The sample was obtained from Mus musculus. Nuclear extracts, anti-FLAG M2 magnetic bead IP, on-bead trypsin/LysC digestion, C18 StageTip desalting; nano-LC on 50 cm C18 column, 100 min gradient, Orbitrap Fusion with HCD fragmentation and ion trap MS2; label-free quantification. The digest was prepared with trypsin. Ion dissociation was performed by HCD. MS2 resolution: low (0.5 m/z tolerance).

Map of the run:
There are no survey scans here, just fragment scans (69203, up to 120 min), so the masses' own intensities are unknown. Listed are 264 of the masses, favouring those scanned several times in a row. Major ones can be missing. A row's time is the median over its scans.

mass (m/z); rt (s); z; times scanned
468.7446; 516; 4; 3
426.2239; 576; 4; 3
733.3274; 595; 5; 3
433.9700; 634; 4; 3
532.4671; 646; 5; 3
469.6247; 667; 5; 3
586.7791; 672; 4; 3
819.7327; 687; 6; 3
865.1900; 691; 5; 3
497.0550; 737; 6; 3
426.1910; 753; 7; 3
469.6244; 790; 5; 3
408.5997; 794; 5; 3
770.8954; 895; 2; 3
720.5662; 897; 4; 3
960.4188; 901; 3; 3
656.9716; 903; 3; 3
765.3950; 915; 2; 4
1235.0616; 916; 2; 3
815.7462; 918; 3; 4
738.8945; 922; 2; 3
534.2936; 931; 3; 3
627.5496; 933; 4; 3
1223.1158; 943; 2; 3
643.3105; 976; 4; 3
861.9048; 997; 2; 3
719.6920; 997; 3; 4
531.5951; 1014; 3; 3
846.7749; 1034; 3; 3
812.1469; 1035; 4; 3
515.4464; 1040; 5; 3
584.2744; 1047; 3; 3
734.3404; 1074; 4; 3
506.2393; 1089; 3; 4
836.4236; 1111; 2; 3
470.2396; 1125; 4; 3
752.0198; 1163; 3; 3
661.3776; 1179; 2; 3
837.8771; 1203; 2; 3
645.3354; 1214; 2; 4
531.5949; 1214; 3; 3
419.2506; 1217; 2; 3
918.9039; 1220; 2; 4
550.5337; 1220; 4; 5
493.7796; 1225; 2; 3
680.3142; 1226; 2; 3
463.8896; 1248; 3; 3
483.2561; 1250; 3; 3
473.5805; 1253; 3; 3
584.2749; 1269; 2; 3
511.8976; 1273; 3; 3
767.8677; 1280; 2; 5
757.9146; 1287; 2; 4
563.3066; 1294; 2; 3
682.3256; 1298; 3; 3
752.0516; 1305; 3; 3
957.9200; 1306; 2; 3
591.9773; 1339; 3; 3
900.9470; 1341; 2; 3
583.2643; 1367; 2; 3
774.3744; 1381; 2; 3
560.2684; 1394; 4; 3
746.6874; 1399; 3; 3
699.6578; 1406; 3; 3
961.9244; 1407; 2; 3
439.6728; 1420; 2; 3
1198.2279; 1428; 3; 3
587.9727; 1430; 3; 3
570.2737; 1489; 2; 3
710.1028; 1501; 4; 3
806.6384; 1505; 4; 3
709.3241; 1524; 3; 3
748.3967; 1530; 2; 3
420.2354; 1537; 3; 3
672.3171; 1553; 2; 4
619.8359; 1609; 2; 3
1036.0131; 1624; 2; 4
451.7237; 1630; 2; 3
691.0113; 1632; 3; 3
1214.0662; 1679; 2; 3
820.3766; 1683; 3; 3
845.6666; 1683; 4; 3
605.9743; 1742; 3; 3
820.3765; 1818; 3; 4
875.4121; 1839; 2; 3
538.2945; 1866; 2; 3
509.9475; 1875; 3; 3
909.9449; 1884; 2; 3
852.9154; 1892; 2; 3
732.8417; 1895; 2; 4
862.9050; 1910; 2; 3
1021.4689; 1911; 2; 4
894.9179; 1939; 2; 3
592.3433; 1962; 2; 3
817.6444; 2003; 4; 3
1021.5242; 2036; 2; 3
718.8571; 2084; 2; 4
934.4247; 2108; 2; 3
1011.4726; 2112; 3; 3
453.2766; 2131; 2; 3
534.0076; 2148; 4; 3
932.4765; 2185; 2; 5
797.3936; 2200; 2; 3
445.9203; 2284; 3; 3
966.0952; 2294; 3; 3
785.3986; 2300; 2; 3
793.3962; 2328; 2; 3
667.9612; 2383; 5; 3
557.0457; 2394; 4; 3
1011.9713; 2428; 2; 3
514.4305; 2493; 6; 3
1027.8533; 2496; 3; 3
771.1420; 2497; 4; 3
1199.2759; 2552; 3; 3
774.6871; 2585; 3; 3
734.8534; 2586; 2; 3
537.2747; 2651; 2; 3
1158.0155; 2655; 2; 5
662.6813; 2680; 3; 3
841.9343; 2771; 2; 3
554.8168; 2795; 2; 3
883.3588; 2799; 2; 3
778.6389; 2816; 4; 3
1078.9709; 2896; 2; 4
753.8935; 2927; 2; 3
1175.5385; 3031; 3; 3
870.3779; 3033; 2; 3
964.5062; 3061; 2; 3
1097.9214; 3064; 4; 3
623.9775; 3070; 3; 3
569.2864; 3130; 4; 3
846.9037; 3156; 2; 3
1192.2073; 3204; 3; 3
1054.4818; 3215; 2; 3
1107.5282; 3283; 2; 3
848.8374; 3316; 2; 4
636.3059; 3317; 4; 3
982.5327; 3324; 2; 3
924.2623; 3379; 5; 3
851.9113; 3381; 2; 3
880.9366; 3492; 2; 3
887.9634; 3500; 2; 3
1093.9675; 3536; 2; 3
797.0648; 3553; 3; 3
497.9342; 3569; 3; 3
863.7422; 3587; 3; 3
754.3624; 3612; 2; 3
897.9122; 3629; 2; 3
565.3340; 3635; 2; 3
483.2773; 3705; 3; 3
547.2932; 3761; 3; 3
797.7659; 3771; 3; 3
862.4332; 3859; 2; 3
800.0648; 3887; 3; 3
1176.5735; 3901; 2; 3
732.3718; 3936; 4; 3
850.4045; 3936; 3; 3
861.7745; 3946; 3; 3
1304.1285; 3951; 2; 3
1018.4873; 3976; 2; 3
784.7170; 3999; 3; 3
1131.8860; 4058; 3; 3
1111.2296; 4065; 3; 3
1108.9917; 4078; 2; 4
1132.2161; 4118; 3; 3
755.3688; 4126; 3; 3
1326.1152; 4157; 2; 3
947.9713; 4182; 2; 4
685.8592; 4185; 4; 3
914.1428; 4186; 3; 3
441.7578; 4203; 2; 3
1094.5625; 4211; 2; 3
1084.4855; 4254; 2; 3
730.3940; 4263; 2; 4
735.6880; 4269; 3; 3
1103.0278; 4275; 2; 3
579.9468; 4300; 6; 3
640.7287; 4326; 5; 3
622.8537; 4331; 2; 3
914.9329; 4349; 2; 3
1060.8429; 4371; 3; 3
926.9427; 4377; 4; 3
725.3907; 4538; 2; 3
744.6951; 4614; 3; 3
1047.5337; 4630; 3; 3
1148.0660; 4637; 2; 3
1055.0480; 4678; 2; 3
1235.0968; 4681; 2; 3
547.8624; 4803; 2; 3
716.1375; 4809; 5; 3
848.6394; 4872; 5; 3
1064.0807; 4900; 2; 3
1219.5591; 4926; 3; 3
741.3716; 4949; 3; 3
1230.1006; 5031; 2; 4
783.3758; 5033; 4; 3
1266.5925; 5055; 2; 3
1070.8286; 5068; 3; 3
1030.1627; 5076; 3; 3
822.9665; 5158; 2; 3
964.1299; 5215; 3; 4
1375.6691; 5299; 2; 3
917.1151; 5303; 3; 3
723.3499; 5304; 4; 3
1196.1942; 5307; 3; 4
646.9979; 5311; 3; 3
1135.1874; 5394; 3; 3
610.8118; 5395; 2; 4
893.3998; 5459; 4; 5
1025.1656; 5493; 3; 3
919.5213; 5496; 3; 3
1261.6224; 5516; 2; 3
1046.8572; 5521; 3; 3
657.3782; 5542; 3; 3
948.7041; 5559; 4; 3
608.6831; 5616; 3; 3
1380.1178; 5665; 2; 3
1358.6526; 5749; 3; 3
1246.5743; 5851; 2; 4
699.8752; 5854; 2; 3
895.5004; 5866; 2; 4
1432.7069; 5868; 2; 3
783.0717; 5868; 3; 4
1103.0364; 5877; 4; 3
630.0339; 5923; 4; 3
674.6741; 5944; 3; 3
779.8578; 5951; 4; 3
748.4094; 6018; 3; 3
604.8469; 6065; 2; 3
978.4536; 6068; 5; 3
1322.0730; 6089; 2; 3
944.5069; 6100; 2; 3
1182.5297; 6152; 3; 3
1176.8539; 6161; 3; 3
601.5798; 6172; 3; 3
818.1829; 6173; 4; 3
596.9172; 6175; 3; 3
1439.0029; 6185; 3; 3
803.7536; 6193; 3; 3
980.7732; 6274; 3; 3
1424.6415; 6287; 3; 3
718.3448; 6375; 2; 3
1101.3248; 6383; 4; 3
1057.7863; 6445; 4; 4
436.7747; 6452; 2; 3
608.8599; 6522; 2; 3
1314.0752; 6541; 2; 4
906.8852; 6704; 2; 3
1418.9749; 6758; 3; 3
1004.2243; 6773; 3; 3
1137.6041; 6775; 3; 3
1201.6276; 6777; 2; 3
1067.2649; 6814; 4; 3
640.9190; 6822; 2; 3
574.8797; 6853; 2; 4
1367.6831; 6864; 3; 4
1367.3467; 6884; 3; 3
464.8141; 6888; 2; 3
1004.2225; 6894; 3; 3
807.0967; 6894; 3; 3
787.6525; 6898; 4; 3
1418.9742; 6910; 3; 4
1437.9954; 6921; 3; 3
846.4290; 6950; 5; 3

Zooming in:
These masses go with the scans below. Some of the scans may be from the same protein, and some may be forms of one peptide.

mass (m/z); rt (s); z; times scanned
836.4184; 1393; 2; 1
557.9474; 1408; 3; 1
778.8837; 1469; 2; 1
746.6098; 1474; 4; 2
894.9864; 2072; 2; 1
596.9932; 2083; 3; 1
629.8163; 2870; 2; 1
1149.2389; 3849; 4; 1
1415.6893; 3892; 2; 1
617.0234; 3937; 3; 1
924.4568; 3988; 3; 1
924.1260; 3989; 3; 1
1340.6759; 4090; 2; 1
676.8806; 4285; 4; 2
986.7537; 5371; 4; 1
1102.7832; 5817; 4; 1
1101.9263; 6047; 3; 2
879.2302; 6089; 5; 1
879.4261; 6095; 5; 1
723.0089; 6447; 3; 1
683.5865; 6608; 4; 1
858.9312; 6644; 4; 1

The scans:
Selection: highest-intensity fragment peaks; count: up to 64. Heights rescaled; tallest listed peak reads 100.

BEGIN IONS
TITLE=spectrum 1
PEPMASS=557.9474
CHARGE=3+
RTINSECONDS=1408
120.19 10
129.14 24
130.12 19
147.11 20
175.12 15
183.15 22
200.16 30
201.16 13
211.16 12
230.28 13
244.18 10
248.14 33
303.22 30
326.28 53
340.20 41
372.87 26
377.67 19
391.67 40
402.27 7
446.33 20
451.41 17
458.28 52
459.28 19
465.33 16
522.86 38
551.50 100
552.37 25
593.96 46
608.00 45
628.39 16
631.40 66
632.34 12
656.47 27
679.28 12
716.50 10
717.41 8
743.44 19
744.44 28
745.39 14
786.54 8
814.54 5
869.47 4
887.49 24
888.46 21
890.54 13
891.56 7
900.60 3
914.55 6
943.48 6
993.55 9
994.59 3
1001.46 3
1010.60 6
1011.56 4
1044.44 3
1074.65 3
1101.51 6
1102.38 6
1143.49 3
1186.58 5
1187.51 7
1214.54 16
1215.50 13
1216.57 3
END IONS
Peak identities:
147.11 y1 +K
248.14 y2 +T
458.28 y4 +PI
628.39 y6 +GI
743.44 y7 +D
890.54 y8 +F
993.55 y9 +C
377.67 y10^3 +H
679.28 b6
340.20 b6^2
391.67 b7^2 +C
465.33 b8^2 +F
1044.44 b9 +D
522.86 b9^2
1101.51 b10 +G
551.50 b10^2
1214.54 b11 +I
608.00 b11^2
656.47 b12^2 +P
129.14 y1-18 or b3^2
120.19 imm(F)
459.28 y4+i
891.56 y8+i
994.59 y9+i
1215.50 b11+i
Candidate: AANREHCFDGIPITK
Posterior probability: 99%
Not ruled out: none
Protein: Coronin-2B (Coro2b, Q8BH44)

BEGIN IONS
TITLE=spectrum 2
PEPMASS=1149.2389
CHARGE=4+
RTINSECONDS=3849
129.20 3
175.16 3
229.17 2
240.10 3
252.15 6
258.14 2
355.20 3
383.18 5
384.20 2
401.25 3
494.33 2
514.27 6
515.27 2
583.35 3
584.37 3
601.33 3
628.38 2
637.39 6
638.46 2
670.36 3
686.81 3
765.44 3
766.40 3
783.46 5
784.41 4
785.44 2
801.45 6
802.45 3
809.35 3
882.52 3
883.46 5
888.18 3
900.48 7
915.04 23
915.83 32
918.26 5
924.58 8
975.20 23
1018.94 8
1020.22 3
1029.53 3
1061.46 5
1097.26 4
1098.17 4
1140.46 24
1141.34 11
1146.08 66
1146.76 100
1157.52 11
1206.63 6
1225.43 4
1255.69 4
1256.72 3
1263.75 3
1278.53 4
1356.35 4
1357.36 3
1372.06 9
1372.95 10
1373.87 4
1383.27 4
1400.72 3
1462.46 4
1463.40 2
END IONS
Peak identities: no assignments
Candidate: none found

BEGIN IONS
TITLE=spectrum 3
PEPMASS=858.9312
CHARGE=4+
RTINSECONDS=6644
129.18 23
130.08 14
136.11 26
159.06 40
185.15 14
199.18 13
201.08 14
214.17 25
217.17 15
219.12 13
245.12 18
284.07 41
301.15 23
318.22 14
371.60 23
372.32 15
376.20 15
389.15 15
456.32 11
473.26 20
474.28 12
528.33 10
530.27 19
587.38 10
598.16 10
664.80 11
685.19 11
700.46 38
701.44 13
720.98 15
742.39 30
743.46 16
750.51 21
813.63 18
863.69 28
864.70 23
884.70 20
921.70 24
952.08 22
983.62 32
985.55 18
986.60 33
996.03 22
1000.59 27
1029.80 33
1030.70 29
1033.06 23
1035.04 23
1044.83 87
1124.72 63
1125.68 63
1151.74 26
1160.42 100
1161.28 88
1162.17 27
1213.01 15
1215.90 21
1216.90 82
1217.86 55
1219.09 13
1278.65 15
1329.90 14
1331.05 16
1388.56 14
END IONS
Peak identities:
473.26 y4
530.27 y5 +G
742.39 y7 +PD
813.63 y14^2
921.70 y16^2 +DT
1029.80 y18^2 +SE
1124.72 y20^2 +SC
1160.42 y21^2 +A
1216.90 y22^2 +I
1044.83 y28^3
301.15 b2 +WN
1000.59 b8
456.32 y4-17
284.07 b2-17
528.33 b4-17
159.06 imm(W)
743.46 y7+i
Candidate: WNPFIDNIIASCSEDTSVRIWEIPDGGLKR with an M+1 precursor
Posterior probability: 65%
Not ruled out: none
Protein: Coronin-2B (Coro2b, Q8BH44), if the peptide is right

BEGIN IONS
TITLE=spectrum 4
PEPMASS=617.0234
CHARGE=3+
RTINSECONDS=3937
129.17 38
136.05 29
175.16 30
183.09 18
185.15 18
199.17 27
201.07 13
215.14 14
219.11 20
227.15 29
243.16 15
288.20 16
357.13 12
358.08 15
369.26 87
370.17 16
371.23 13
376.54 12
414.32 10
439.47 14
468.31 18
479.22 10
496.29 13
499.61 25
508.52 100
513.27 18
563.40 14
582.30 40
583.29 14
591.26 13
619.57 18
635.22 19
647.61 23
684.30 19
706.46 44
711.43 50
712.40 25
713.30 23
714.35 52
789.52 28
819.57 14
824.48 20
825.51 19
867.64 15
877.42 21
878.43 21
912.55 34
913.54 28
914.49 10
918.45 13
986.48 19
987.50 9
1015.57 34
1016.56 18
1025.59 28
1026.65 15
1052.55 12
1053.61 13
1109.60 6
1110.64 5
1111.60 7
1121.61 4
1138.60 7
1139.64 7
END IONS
Peak identities:
175.16 y1 +R
369.26 y3 +PP
185.15 y3^2
468.31 y4 +V
582.30 y5 +N
711.43 y6 +E
824.48 y7 +L
1052.55 y9 +DL
414.32 b4
684.30 b7 +VNG
912.55 b9 +ID
1025.59 b10 +L
1138.60 b11 +L
789.52 b15^2
199.17 b2-17
1121.61 b11-17
513.27 b5 or b10^2
370.17 y3+i
712.40 y6+i
1026.65 b10+i
Candidate: KSVVVNGIDLLENVPPR
Posterior probability: 99%
Not ruled out: none
Protein: Coronin-2B (Coro2b, Q8BH44)

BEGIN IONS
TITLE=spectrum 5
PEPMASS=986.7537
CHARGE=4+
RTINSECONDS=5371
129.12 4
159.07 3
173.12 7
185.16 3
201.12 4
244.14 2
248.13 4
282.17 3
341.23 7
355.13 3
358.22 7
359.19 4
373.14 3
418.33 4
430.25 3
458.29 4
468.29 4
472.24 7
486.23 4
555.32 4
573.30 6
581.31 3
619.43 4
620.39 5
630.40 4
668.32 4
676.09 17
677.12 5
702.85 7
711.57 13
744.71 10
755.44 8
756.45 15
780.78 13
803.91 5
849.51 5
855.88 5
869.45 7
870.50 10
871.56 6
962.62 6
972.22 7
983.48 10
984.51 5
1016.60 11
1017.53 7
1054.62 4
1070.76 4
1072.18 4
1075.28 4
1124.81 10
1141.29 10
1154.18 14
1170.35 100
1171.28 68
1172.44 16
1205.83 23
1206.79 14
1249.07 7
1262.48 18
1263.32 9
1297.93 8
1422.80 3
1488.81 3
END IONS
Peak identities:
248.13 y2 +TK
418.33 y4 +GI
581.31 y5 +Y
668.32 y6 +S
755.44 y7 +S
870.50 y8 +D
983.48 y9 +L
1170.35 y22^2
780.78 y22^3
1205.83 y23^2 +A
1262.48 y24^2 +L
1297.93 y25^2 +A
1124.81 y32^3
201.12 b2 +SI
373.14 b4 +DG
486.23 b5 +L
573.30 b6 +S
619.43 b12^2
711.57 b14^2 +LA
1054.62 b21^2
129.12 y1-18
355.13 b4-18
468.29 b5-18
555.32 b6-18
1422.80 b28-18^2
173.12 a2
458.29 a5
676.09 b13^2 or y19^3
871.56 y8+i
984.51 y9+i
Candidate: SIDGLSPDKPLNLALAPCNSTGREPDLSVLDSSYGITK
Posterior probability: 90%
Not ruled out: none
Protein: DENN domain-containing protein 2C (Dennd2c, Q6P9P8)

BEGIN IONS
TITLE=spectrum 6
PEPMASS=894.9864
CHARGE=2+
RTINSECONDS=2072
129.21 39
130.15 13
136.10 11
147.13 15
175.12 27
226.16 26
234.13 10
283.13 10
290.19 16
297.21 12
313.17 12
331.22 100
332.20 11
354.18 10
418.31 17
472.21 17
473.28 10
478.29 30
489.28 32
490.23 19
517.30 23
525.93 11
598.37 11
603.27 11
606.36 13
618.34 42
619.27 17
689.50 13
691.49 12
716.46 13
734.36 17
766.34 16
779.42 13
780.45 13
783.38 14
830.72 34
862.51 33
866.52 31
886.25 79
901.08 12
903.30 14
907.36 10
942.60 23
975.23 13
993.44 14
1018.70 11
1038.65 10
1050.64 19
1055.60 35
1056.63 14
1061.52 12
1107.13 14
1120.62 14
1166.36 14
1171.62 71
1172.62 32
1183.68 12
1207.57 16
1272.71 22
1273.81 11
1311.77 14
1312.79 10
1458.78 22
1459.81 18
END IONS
Peak identities:
147.13 y1 +K
234.13 y2 +S
331.22 y3 +P
478.29 y4 +F
606.36 y5 +Q
734.36 y6 +Q
1171.62 y10
1272.71 y11 +T
830.72 y15^2
226.16 b2 +KP
297.21 b3 +A
354.18 b4 +G
517.30 b5 +Y
618.34 b6 +T
942.60 b9 +PQV
1055.60 b10 +I
1183.68 b11 +Q
1311.77 b12 +Q
1458.78 b13 +F
129.21 y1-18
313.17 y3-18
716.46 y6-18
1038.65 b10-17
489.28 a5
886.25 p-18^2
136.10 imm(Y)
619.27 b6+i
1172.62 y10+i
1273.81 y11+i
1312.79 b12+i
1459.81 b13+i
Candidate: KPAGYTPQVIQQFPSK
Posterior probability: 99%
Not ruled out: none
Protein: DENN domain-containing protein 2C (Dennd2c, Q6P9P8)

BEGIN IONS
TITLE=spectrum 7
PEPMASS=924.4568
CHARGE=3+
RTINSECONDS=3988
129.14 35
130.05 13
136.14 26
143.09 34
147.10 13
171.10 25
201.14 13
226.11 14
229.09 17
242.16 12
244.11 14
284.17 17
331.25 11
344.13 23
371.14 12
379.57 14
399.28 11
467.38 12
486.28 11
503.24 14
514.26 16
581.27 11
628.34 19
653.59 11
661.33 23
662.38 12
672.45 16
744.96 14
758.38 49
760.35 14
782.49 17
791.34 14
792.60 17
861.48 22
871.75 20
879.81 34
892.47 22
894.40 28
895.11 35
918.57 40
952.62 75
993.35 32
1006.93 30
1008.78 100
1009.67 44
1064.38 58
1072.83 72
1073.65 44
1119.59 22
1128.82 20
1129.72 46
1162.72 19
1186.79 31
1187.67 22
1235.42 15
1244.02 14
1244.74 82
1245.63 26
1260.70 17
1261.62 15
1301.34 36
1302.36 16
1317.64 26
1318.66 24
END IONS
Peak identities:
147.10 y1 +K
760.35 y7
895.11 y17^2
952.62 y18^2 +D
1008.78 y19^2 +L
1072.83 y20^2 +Q
1129.72 y21^2 +L
1186.79 y22^2 +D
1244.74 y23^2 +D
1301.34 y24^2 +L
171.10 b2 +GI
284.17 b3 +L
399.28 b4 +D
514.26 b5 +D
1006.93 b19^2
129.14 y1-18
143.09 a2
486.28 a5
371.14 y3-18 or a4
918.57 p-18^3
Candidate: GILDDLQLDSSAQAVRQ[Deamidated]EAGEGQNQK
Posterior probability: 50%
Not ruled out: GILDDLQLDSSAQ[Deamidated]AVRQEAGEGQNQK, 15%; GILDDLQLDSSAQAVRQEAGEGQNQK with an M+1 precursor, 10%
Protein: Centrosome-associated protein 350 (Cep350, E9Q309), if the peptide is right

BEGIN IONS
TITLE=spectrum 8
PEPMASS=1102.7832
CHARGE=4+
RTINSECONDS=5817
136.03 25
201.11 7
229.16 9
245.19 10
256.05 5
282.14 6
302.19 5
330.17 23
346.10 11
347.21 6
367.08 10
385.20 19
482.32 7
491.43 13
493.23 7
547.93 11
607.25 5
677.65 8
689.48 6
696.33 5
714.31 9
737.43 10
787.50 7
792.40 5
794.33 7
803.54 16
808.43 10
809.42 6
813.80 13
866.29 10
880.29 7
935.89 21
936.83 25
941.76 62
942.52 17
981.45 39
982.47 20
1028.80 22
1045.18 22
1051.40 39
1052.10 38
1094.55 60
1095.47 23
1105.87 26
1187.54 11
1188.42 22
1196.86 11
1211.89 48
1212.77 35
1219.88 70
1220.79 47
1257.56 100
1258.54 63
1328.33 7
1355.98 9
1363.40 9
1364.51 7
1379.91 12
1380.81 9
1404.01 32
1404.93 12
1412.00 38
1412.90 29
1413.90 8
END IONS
Peak identities:
607.25 y5
803.54 y7 +PV
1028.80 y18^2
1219.88 y22^2
813.80 y22^3
1363.40 y25^2 +GTE
1412.00 y26^2 +P
941.76 y26^3
1051.40 y29^3 +PMT
1105.87 y30^3 +Y
737.43 b6
866.29 b7 +E
981.45 b8 +D
491.43 b8^2
1094.55 b9 +I
547.93 b9^2
1257.56 b10 +Y
330.17 y3-17
689.48 y6-17
136.03 imm(Y)
982.47 b8+i
1095.47 b9+i
1258.54 b10+i
Candidate: RSDSYQEDIYPMTPGTEPALTPDEWLGGINRDPVLM[Oxidation]SLK
Posterior probability: 90%
Not ruled out: none
Protein: Coronin-2B (Coro2b, Q8BH44)

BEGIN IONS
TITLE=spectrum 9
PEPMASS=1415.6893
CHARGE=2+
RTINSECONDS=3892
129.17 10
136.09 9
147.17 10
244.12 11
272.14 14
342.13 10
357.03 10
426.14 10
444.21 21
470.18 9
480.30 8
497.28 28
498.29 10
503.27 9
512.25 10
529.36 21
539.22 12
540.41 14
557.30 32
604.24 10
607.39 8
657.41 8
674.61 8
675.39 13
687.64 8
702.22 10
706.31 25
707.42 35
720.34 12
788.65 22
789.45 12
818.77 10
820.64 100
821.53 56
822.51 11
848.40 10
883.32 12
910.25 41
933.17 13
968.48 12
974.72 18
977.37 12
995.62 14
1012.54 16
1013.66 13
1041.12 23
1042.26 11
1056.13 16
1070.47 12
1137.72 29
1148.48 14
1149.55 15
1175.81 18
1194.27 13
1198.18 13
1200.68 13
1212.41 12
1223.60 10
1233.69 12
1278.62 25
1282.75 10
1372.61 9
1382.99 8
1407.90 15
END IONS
Peak identities:
272.14 y2 +PR
497.28 y4 +PK
707.42 y6 +PL
821.53 y7 +N
1175.81 y11
910.25 y17^2
974.72 y18^2 +E
1056.13 y19^2 +Y
1137.72 y20^2 +Y
1194.27 y21^2 +I
444.21 b4
557.30 b5 +I
720.34 b6 +Y
883.32 b7 +Y
1012.54 b8 +E
480.30 y4-17
426.14 b4-18
539.22 b5-18
529.36 a5
1278.62 y12 or b11-17
136.09 imm(Y)
498.29 y4+i
822.51 y7+i
1013.66 b8+i
Candidate: SLENIYYEPEGQECGPSINPLPKPR
Posterior probability: 99%
Not ruled out: none
Protein: DENN domain-containing protein 2C (Dennd2c, Q6P9P8)

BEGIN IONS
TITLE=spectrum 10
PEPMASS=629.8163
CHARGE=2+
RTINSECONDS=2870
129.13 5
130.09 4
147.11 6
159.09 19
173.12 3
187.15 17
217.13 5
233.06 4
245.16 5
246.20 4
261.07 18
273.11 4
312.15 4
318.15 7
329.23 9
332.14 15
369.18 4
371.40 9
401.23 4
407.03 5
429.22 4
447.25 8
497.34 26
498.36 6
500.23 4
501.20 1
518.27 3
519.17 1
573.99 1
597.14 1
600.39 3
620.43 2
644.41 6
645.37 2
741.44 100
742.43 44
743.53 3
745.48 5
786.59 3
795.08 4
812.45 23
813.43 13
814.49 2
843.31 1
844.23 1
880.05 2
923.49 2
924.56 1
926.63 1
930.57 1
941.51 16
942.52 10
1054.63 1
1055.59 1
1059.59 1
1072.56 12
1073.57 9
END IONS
Peak identities:
329.23 y3 +PGR
497.34 y5 +PA
644.41 y6 +F
741.44 y7 +P
371.40 y7^2
812.45 y8 +A
941.51 y9 +E
1072.56 y10 +M
187.15 b2 +SV
318.15 b3 +M
447.25 b4 +E
518.27 b5 +A
930.57 b9
312.15 y3-17
923.49 y9-18
429.22 b4-18
500.23 b5-18
159.09 a2
498.36 y5+i
501.20 b5-18+i
519.17 b5+i
645.37 y6+i
742.43 y7+i
813.43 y8+i
942.52 y9+i
1073.57 y10+i
Candidate: SVMEAPFPAPGR
Posterior probability: 99%
Not ruled out: none
Protein: DENN domain-containing protein 2C (Dennd2c, Q6P9P8)

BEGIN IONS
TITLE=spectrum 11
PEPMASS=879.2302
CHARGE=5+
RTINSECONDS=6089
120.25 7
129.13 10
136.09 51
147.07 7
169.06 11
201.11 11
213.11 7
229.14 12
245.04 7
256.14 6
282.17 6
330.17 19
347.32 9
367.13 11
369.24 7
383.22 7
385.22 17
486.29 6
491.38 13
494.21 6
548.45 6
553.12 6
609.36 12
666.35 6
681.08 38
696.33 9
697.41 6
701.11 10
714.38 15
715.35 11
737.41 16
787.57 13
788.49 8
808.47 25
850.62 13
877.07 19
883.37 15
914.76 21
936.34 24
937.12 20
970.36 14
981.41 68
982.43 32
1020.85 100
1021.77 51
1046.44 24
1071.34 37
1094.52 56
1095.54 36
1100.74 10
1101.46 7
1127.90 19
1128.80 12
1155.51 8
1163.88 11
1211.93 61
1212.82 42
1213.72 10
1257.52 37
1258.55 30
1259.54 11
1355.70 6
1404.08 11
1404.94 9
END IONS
Compared with scan 8, this peptide measures about 15.99 Da lighter. Recurring here: that scan's b6, b8, b8^2, b9 and b10. Moved by the same mass, divided by the ion's charge: that scan's y7 to 787.57, y18^2 to 1020.85, y22^2 to 1211.93, y22^3 to 808.47, y26^2 to 1404.08.
Peak identities:
147.07 y1 +K
347.32 y3 +SL
787.57 y7
914.76 y16^2
1020.85 y18^2 +PD
1071.34 y19^2 +T
1127.90 y20^2 +L
1211.93 y22^2 +PA
808.47 y22^3
1404.08 y26^2
936.34 y26^3
609.36 b5
737.41 b6 +Q
369.24 b6^2
981.41 b8 +ED
491.38 b8^2
1094.52 b9 +I
1257.52 b10 +Y
330.17 y3-17
129.13 a1 or y1-18
136.09 imm(Y)
788.49 y7+i
982.43 b8+i
1095.54 b9+i
1258.55 b10+i
Candidate: RSDSYQEDIYPMTPGTEPALTPDEWLGGINRDPVLMSLK
Posterior probability: 90%
Not ruled out: none
Protein: Coronin-2B (Coro2b, Q8BH44)

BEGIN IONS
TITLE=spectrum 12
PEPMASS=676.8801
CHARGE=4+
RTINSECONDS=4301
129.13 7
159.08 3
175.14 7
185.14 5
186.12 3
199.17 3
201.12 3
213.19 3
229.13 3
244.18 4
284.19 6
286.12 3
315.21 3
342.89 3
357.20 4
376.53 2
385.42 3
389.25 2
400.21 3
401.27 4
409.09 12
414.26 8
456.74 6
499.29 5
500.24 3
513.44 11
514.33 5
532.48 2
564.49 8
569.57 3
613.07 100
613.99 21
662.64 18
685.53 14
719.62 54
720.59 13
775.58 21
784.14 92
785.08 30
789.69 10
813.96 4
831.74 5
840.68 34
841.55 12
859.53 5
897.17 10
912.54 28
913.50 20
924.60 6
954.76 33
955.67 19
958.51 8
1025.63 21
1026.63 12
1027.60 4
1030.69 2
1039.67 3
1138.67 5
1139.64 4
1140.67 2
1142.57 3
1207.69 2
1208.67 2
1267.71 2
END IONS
Compared with scan 4, this peptide measures about 855.44 Da heavier. The peaks in common include scan 4's b4, b9, b10, b11, b15^2 and y1. Moved by the same mass, divided by the ion's charge: that scan's y3^2 to 613.07 (y10^2 here).
Peak identities:
175.14 y1 +R
401.27 y3 +LL
564.49 y9^2
613.07 y10^2 +P
662.64 y11^2 +V
719.62 y12^2 +N
784.14 y13^2 +E
840.68 y14^2 +L
897.17 y15^2 +L
954.76 y16^2 +D
1039.67 y18^2 +GI
315.21 b3 +KSV
414.26 b4 +V
342.89 b7^2 +VNG
912.54 b9 +ID
456.74 b9^2
1025.63 b10 +L
1138.67 b11 +L
1267.71 b12 +E
789.69 b15^2 +NVP
1207.69 y10-17
199.17 b2-17
513.44 b5 or b10^2
913.50 b9+i
1026.63 b10+i
1139.64 b11+i
1208.67 y10-17+i
Candidate: KSVVVNGIDLLENVPPRTENELLR
Posterior probability: 99%
Not ruled out: none
Protein: Coronin-2B (Coro2b, Q8BH44)

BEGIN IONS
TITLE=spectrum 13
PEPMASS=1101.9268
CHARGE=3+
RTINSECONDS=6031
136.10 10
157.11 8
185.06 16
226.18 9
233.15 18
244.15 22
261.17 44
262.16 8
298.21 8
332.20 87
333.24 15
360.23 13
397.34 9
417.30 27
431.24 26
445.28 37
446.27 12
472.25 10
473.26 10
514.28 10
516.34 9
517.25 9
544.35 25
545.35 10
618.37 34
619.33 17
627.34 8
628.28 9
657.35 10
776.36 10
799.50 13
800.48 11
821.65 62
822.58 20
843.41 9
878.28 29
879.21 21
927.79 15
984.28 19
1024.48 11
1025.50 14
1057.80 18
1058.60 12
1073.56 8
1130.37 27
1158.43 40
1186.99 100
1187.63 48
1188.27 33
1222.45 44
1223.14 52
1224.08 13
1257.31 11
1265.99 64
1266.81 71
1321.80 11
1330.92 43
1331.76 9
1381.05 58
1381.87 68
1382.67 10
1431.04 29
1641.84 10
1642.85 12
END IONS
Peak identities:
244.15 y2 +PK
618.37 y5 +PNY
1073.56 y9
1641.84 y14
821.65 y14^2
878.28 y15^2 +I
927.79 y16^2 +V
984.28 y17^2 +L
1057.80 y18^2 +F
1158.43 y21^2 +GGS
1186.99 y22^2 +G
1222.45 y23^2 +A
1265.99 y24^2 +S
1381.05 y26^2 +TE
261.17 b2 +FL
332.20 b3 +A
445.28 b4 +I
544.35 b5 +V
1223.14 b24^2
226.18 y2-18
627.34 b6-18
233.15 a2
417.30 a4
516.34 a5
843.41 y7-17 or b8-18
136.10 imm(Y)
446.27 b4+i
545.35 b5+i
619.33 y5+i
1642.85 y14+i
Candidate: FLAIVTESAGGGSFLVIPLEQTGRIEPNYPK
Posterior probability: 99%
Not ruled out: none
Protein: Coronin-2B (Coro2b, Q8BH44)

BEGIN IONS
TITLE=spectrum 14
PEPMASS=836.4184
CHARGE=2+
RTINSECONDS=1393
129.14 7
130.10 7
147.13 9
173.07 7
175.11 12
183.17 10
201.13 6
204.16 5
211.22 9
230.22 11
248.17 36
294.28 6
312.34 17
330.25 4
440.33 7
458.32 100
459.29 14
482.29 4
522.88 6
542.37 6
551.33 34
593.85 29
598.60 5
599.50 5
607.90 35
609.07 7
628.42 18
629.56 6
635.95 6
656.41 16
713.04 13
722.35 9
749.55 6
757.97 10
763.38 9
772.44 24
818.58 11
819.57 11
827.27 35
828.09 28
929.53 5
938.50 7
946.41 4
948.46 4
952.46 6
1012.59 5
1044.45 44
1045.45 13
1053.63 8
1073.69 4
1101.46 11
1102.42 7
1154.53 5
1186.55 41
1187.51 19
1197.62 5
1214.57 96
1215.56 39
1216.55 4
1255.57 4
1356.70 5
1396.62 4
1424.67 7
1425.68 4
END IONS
Same neutral mass as scan 1, in a different charge state and at about the same time. Shared peaks include scan 1's b10^2, b11, b11^2, b12^2, y1, y2, y4 and y6.
Peak identities:
147.13 y1 +K
248.17 y2 +T
458.32 y4 +PI
628.42 y6 +GI
542.37 b5
929.53 b8 +HCF
1044.45 b9 +D
522.88 b9^2
1101.46 b10 +G
551.33 b10^2
1214.57 b11 +I
607.90 b11^2
656.41 b12^2 +P
1424.67 b13 +I
713.04 b13^2
763.38 b14^2 +T
129.14 y1-18
230.22 y2-18
440.33 y4-18
1197.62 b11-17
1186.55 a11
1396.62 a13
827.27 p-18^2
459.29 y4+i
629.56 y6+i
1045.45 b9+i
1102.42 b10+i
1215.56 b11+i
1425.68 b13+i
Candidate: AANREHCFDGIPITK
Posterior probability: 99%
Not ruled out: none
Protein: Coronin-2B (Coro2b, Q8BH44)

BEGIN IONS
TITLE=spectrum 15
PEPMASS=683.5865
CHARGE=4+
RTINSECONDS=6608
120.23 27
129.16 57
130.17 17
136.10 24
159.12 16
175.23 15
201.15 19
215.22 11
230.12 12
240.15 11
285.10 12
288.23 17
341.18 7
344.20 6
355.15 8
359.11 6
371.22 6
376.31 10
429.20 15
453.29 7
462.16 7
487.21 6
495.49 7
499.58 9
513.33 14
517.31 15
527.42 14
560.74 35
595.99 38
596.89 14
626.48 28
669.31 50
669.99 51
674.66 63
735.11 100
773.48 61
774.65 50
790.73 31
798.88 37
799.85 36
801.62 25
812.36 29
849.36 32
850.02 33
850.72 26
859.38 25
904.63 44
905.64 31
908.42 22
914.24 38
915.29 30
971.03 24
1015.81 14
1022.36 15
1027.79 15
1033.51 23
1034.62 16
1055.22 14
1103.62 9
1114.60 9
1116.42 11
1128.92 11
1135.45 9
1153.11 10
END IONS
Peak identities:
175.23 y1 +R
288.23 y2 +L
595.99 y10^2
669.31 y11^2 +F
735.11 y12^2 +M
798.88 y13^2 +Q
849.36 y14^2 +T
914.24 y15^2 +E
285.10 b2 +HF
513.33 b4 +LD
626.48 b5 +L
773.48 b6 +F
904.63 b7 +M
1033.51 b8 +E
517.31 b8^2
908.42 b15^2
1022.36 b17^2 +VQ
495.49 b4-18
560.74 y9^2 or y14-18^3
120.23 imm(F)
905.64 b7+i
1034.62 b8+i
Candidate: HFLDLFMETQMFAGFVQDRELR with an M+1 precursor
Posterior probability: 99%
Not ruled out: none
Protein: DENN domain-containing protein 2C (Dennd2c, Q6P9P8)

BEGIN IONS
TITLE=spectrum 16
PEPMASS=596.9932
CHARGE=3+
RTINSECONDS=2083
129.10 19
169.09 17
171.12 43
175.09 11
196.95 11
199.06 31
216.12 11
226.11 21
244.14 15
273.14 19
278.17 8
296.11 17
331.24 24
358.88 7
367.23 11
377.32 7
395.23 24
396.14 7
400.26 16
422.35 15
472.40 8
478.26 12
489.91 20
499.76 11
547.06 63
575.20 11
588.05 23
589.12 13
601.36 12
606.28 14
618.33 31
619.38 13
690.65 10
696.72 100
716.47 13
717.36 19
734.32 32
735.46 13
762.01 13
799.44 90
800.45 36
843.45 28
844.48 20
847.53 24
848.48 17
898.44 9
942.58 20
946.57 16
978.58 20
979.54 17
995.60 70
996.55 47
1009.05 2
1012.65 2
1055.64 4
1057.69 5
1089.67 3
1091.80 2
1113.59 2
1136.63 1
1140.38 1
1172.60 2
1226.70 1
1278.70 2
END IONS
Same neutral mass as scan 6, at another charge and at about the same time. The peaks in common include that scan's b2, b6, b9, b10, y3, y4, y5 and y6.
Peak identities:
331.24 y3 +PSK
478.26 y4 +F
606.28 y5 +Q
734.32 y6 +Q
847.53 y7 +I
946.57 y8 +V
226.11 b2 +KP
618.33 b6
843.45 b8 +PQ
422.35 b8^2
942.58 b9 +V
1055.64 b10 +I
129.10 y1-18
216.12 y2-18
716.47 y6-18
717.36 y6-17
1057.69 y9-17
601.36 b6-17
619.38 b6+i
735.46 y6+i
Candidate: KPAGYTPQVIQQFPSK
Posterior probability: 99%
Not ruled out: none
Protein: DENN domain-containing protein 2C (Dennd2c, Q6P9P8)

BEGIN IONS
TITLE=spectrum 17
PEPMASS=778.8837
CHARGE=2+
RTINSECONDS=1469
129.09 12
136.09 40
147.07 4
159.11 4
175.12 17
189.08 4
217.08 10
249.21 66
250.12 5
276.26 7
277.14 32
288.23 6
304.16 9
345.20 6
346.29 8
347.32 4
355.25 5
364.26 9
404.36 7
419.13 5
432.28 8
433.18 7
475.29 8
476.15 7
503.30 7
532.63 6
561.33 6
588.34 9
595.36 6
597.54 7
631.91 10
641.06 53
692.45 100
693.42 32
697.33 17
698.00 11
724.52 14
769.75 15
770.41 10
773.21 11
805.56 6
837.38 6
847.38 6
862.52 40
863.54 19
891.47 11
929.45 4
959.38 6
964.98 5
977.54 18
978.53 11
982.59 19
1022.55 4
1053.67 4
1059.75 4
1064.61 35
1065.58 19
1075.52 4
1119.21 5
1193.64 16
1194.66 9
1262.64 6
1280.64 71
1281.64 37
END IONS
Peak identities:
175.12 y1 +R
304.16 y2 +E
432.28 y3 +K
595.36 y4 +Y
692.45 y5 +P
805.56 y6 +I
862.52 y7 +G
977.54 y8 +D
1064.61 y9 +S
1193.64 y10 +E
597.54 y10^2
1280.64 y11 +S
641.06 y11^2
697.33 y12^2 +L
277.14 b2 +YL
364.26 b3 +S
588.34 y10-18^2
1262.64 y11-18
631.91 y11-18^2
346.29 b3-18
475.29 b4-18
847.38 b8-18
249.21 a2
837.38 a8
769.75 p-18^2
693.42 y5+i
863.54 y7+i
978.53 y8+i
1065.58 y9+i
1194.66 y10+i
1281.64 y11+i
Candidate: YLSESDGIPYKER
Posterior probability: 99%
Not ruled out: none
Protein: DENN domain-containing protein 2C (Dennd2c, Q6P9P8)

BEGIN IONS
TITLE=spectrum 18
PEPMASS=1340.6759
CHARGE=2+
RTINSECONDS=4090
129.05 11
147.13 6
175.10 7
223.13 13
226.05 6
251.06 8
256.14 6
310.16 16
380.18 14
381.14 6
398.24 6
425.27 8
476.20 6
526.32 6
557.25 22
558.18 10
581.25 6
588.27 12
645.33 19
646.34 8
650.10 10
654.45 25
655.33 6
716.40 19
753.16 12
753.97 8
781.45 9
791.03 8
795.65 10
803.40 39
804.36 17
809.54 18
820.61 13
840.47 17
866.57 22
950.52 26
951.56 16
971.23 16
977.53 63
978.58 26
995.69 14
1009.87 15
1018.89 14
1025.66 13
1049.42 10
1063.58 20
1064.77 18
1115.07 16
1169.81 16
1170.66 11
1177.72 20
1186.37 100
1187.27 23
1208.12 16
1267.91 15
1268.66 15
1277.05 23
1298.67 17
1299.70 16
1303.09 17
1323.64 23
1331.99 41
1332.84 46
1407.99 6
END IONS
Peak identities:
147.13 y1 +K
310.16 y2 +Y
425.27 y3 +D
588.27 y4 +Y
645.33 y5 +G
716.40 y6 +A
803.40 y7 +S
950.52 y8 +F
1063.58 y9 +L
256.14 b2 +RV
654.45 b6
840.47 b7 +W
977.53 b8 +H
809.54 b14^2
1186.37 b21^2
1267.91 b22^2 +Y
398.24 a4
129.05 y1-18 or a1
1331.99 p-18^2
646.34 y5+i
655.33 b6+i
804.36 y7+i
951.56 y8+i
978.58 b8+i
Candidate: RVGLVEWHPTTNNILFSAGYDYK
Posterior probability: 99%
Not ruled out: none
Protein: Coronin-2B (Coro2b, Q8BH44)

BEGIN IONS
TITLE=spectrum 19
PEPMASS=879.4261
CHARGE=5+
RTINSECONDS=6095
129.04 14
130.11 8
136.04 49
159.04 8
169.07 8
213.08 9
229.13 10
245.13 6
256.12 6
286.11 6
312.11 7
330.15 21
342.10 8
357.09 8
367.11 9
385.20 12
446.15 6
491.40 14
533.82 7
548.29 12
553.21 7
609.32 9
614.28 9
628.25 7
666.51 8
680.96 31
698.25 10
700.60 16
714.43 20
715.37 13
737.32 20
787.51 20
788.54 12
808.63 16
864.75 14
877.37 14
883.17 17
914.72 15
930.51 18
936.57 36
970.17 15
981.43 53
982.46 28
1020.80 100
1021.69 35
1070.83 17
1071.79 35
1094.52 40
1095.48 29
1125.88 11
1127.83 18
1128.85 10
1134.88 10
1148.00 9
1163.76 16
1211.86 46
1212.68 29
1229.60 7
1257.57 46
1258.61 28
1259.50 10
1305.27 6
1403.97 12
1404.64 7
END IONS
Peak identities:
787.51 y7
1071.79 y19^2
1163.76 y21^2 +AL
1211.86 y22^2 +P
808.63 y22^3
1404.64 y26^2
936.57 y26^3
970.17 y27^3 +T
446.15 b4
609.32 b5 +Y
737.32 b6 +Q
981.43 b8 +ED
491.40 b8^2
1094.52 b9 +I
1257.57 b10 +Y
330.15 y3-17
342.10 b3-17
1229.60 a10
129.04 y1-18 or a1
136.04 imm(Y)
159.04 imm(W)
788.54 y7+i
982.46 b8+i
1095.48 b9+i
1258.61 b10+i
Candidate: RSDSYQEDIYPMTPGTEPALTPDEWLGGIN[Deamidated]RDPVLMSLK
Posterior probability: 50%
Not ruled out: RSDSYQEDIYPMTPGTEPALTPDEWLGGINRDPVLMSLK with an M+1 precursor, 5%
Either deamidation, or the instrument picked a heavier isotope.
Protein: Coronin-2B (Coro2b, Q8BH44), if the peptide is right

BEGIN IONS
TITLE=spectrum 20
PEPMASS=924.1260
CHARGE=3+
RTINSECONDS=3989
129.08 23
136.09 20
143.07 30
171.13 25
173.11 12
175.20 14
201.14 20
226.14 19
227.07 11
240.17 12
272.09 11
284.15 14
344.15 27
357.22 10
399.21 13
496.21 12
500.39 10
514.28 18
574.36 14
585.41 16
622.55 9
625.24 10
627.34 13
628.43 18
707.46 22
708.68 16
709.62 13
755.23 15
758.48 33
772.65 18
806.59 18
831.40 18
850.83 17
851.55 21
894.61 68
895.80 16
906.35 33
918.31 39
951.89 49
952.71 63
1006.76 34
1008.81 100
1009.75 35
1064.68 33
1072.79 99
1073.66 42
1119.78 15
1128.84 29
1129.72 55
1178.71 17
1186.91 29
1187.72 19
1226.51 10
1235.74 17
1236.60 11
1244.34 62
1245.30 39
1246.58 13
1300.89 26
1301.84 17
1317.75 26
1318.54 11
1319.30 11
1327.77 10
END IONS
Peak identities:
574.36 y5
831.40 y8 +AGE
850.83 y16^2
894.61 y17^2 +S
951.89 y18^2 +D
1008.81 y19^2 +L
1072.79 y20^2 +Q
1186.91 y22^2 +DL
1244.34 y23^2 +D
1300.89 y24^2 +L
171.13 b2 +GI
284.15 b3 +L
399.21 b4 +D
514.28 b5 +D
627.34 b6 +L
906.35 b17^2
129.08 y1-18
1226.51 y11-18
496.21 b5-18
143.07 a2
755.23 b7 or b15-18^2
918.31 p-18^3
Candidate: GILDDLQLDSSAQAVRQEAGEGQNQK
Posterior probability: 99%
Not ruled out: none
Protein: Centrosome-associated protein 350 (Cep350, E9Q309)

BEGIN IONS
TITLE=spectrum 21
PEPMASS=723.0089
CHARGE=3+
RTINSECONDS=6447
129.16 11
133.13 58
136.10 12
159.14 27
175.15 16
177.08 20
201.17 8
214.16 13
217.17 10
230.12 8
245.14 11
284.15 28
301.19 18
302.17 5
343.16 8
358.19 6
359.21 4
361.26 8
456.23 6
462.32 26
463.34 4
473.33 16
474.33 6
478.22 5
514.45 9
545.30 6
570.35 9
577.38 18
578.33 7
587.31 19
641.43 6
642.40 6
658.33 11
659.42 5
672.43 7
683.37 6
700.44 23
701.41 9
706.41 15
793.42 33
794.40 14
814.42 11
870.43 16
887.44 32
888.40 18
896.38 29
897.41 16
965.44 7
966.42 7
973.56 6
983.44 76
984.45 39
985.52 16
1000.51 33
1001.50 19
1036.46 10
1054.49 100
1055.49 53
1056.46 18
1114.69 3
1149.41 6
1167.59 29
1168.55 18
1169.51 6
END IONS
Peak identities:
175.15 y1 +R
361.26 y3 +SV
462.32 y4 +T
577.38 y5 +D
706.41 y6 +E
793.42 y7 +S
896.38 y8 +C
983.44 y9 +S
1054.49 y10 +A
1167.59 y11 +I
301.19 b2 +WN
545.30 b4 +PF
658.33 b5 +I
887.44 b7 +DN
1000.51 b8 +I
343.16 y3-18
965.44 y9-18
1036.46 y10-18
284.15 b2-17
870.43 b7-17
159.14 imm(W)
463.34 y4+i
578.33 y5+i
659.42 b5+i
794.40 y7+i
888.40 b7+i
897.41 y8+i
984.45 y9+i
1001.50 b8+i
1055.49 y10+i
1168.55 y11+i
Candidate: WNPFIDNIIASCSEDTSVR
Posterior probability: 99%
Not ruled out: none
Protein: Coronin-2B (Coro2b, Q8BH44)

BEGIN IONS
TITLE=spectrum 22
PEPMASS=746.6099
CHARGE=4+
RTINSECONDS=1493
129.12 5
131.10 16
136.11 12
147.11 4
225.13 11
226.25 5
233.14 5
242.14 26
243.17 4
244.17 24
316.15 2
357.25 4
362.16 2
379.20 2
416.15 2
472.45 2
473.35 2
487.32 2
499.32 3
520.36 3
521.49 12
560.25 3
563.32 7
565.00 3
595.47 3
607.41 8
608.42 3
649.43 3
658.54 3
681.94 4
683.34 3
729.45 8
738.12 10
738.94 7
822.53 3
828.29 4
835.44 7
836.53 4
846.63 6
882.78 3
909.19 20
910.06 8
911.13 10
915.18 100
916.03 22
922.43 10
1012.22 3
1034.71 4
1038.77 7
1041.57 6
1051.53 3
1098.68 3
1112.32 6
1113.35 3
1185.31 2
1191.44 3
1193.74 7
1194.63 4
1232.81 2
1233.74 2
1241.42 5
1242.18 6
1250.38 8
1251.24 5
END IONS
Peak identities:
147.11 y1 +K
244.17 y2 +P
357.25 y3 +L
520.36 y4 +Y
649.43 y5 +E
835.44 y7 +DA
922.43 y8 +S
1051.53 y9 +E
1098.68 y21^2
915.18 y26^3
242.14 b2 +LQ
607.41 b18^3
129.12 y1-18
225.13 b2-17
136.11 imm(Y)
836.53 y7+i
Candidate: LQPYTGKEAPSSKGETSGNESDAEYLPK
Posterior probability: 99%
Not ruled out: none
Protein: DENN domain-containing protein 2C (Dennd2c, Q6P9P8)

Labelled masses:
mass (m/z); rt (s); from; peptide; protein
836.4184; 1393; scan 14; AANREHCFDGIPITK; Coro2b
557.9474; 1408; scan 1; AANREHCFDGIPITK; Coro2b
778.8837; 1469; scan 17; YLSESDGIPYKER; Dennd2c
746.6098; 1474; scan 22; LQPYTGKEAPSSKGETSGNESDAEYLPK; Dennd2c
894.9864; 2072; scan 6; KPAGYTPQVIQQFPSK; Dennd2c
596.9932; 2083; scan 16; KPAGYTPQVIQQFPSK; Dennd2c
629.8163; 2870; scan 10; SVMEAPFPAPGR; Dennd2c
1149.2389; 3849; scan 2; unknown; -
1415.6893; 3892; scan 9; SLENIYYEPEGQECGPSINPLPKPR; Dennd2c
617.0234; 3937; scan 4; KSVVVNGIDLLENVPPR; Coro2b
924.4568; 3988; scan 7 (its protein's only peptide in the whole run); GILDDLQLDSSAQAVRQ[Deamidated]EAGEGQNQK (uncertain); Cep350, if the peptide is right (rests on one peptide)
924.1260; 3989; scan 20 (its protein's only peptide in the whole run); GILDDLQLDSSAQAVRQEAGEGQNQK; Cep350 (rests on one peptide)
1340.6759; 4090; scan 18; RVGLVEWHPTTNNILFSAGYDYK; Coro2b
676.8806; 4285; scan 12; KSVVVNGIDLLENVPPRTENELLR; Coro2b
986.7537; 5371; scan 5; SIDGLSPDKPLNLALAPCNSTGREPDLSVLDSSYGITK; Dennd2c
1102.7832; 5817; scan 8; RSDSYQEDIYPMTPGTEPALTPDEWLGGINRDPVLM[Oxidation]SLK; Coro2b
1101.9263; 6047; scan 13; FLAIVTESAGGGSFLVIPLEQTGRIEPNYPK; Coro2b
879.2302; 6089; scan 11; RSDSYQEDIYPMTPGTEPALTPDEWLGGINRDPVLMSLK; Coro2b
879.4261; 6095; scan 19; RSDSYQEDIYPMTPGTEPALTPDEWLGGIN[Deamidated]RDPVLMSLK (only a guess); Coro2b, if the peptide is right
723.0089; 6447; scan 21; WNPFIDNIIASCSEDTSVR; Coro2b
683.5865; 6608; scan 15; HFLDLFMETQMFAGFVQDRELR with an M+1 precursor; Dennd2c
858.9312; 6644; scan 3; WNPFIDNIIASCSEDTSVRIWEIPDGGLKR with an M+1 precursor (uncertain); Coro2b, if the peptide is right

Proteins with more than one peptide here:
- Scans 1, 4, 8, 11, 12, 13, 14, 18 and 21: 7 peptides of Coronin-2B (Coro2b, Q8BH44). These scans cover residues 24-38, 52-82, 95-113, 139-161, 360-398 and 417-440 of its 480 residues. Scans 3 and 19 may belong here too.
- Scans 5, 6, 9, 10, 15, 16, 17 and 22: 7 peptides of DENN domain-containing protein 2C (Dennd2c, Q6P9P8). These scans cover residues 142-204, 209-221, 417-444, 490-505, 613-624 and 849-870 of its 914 residues.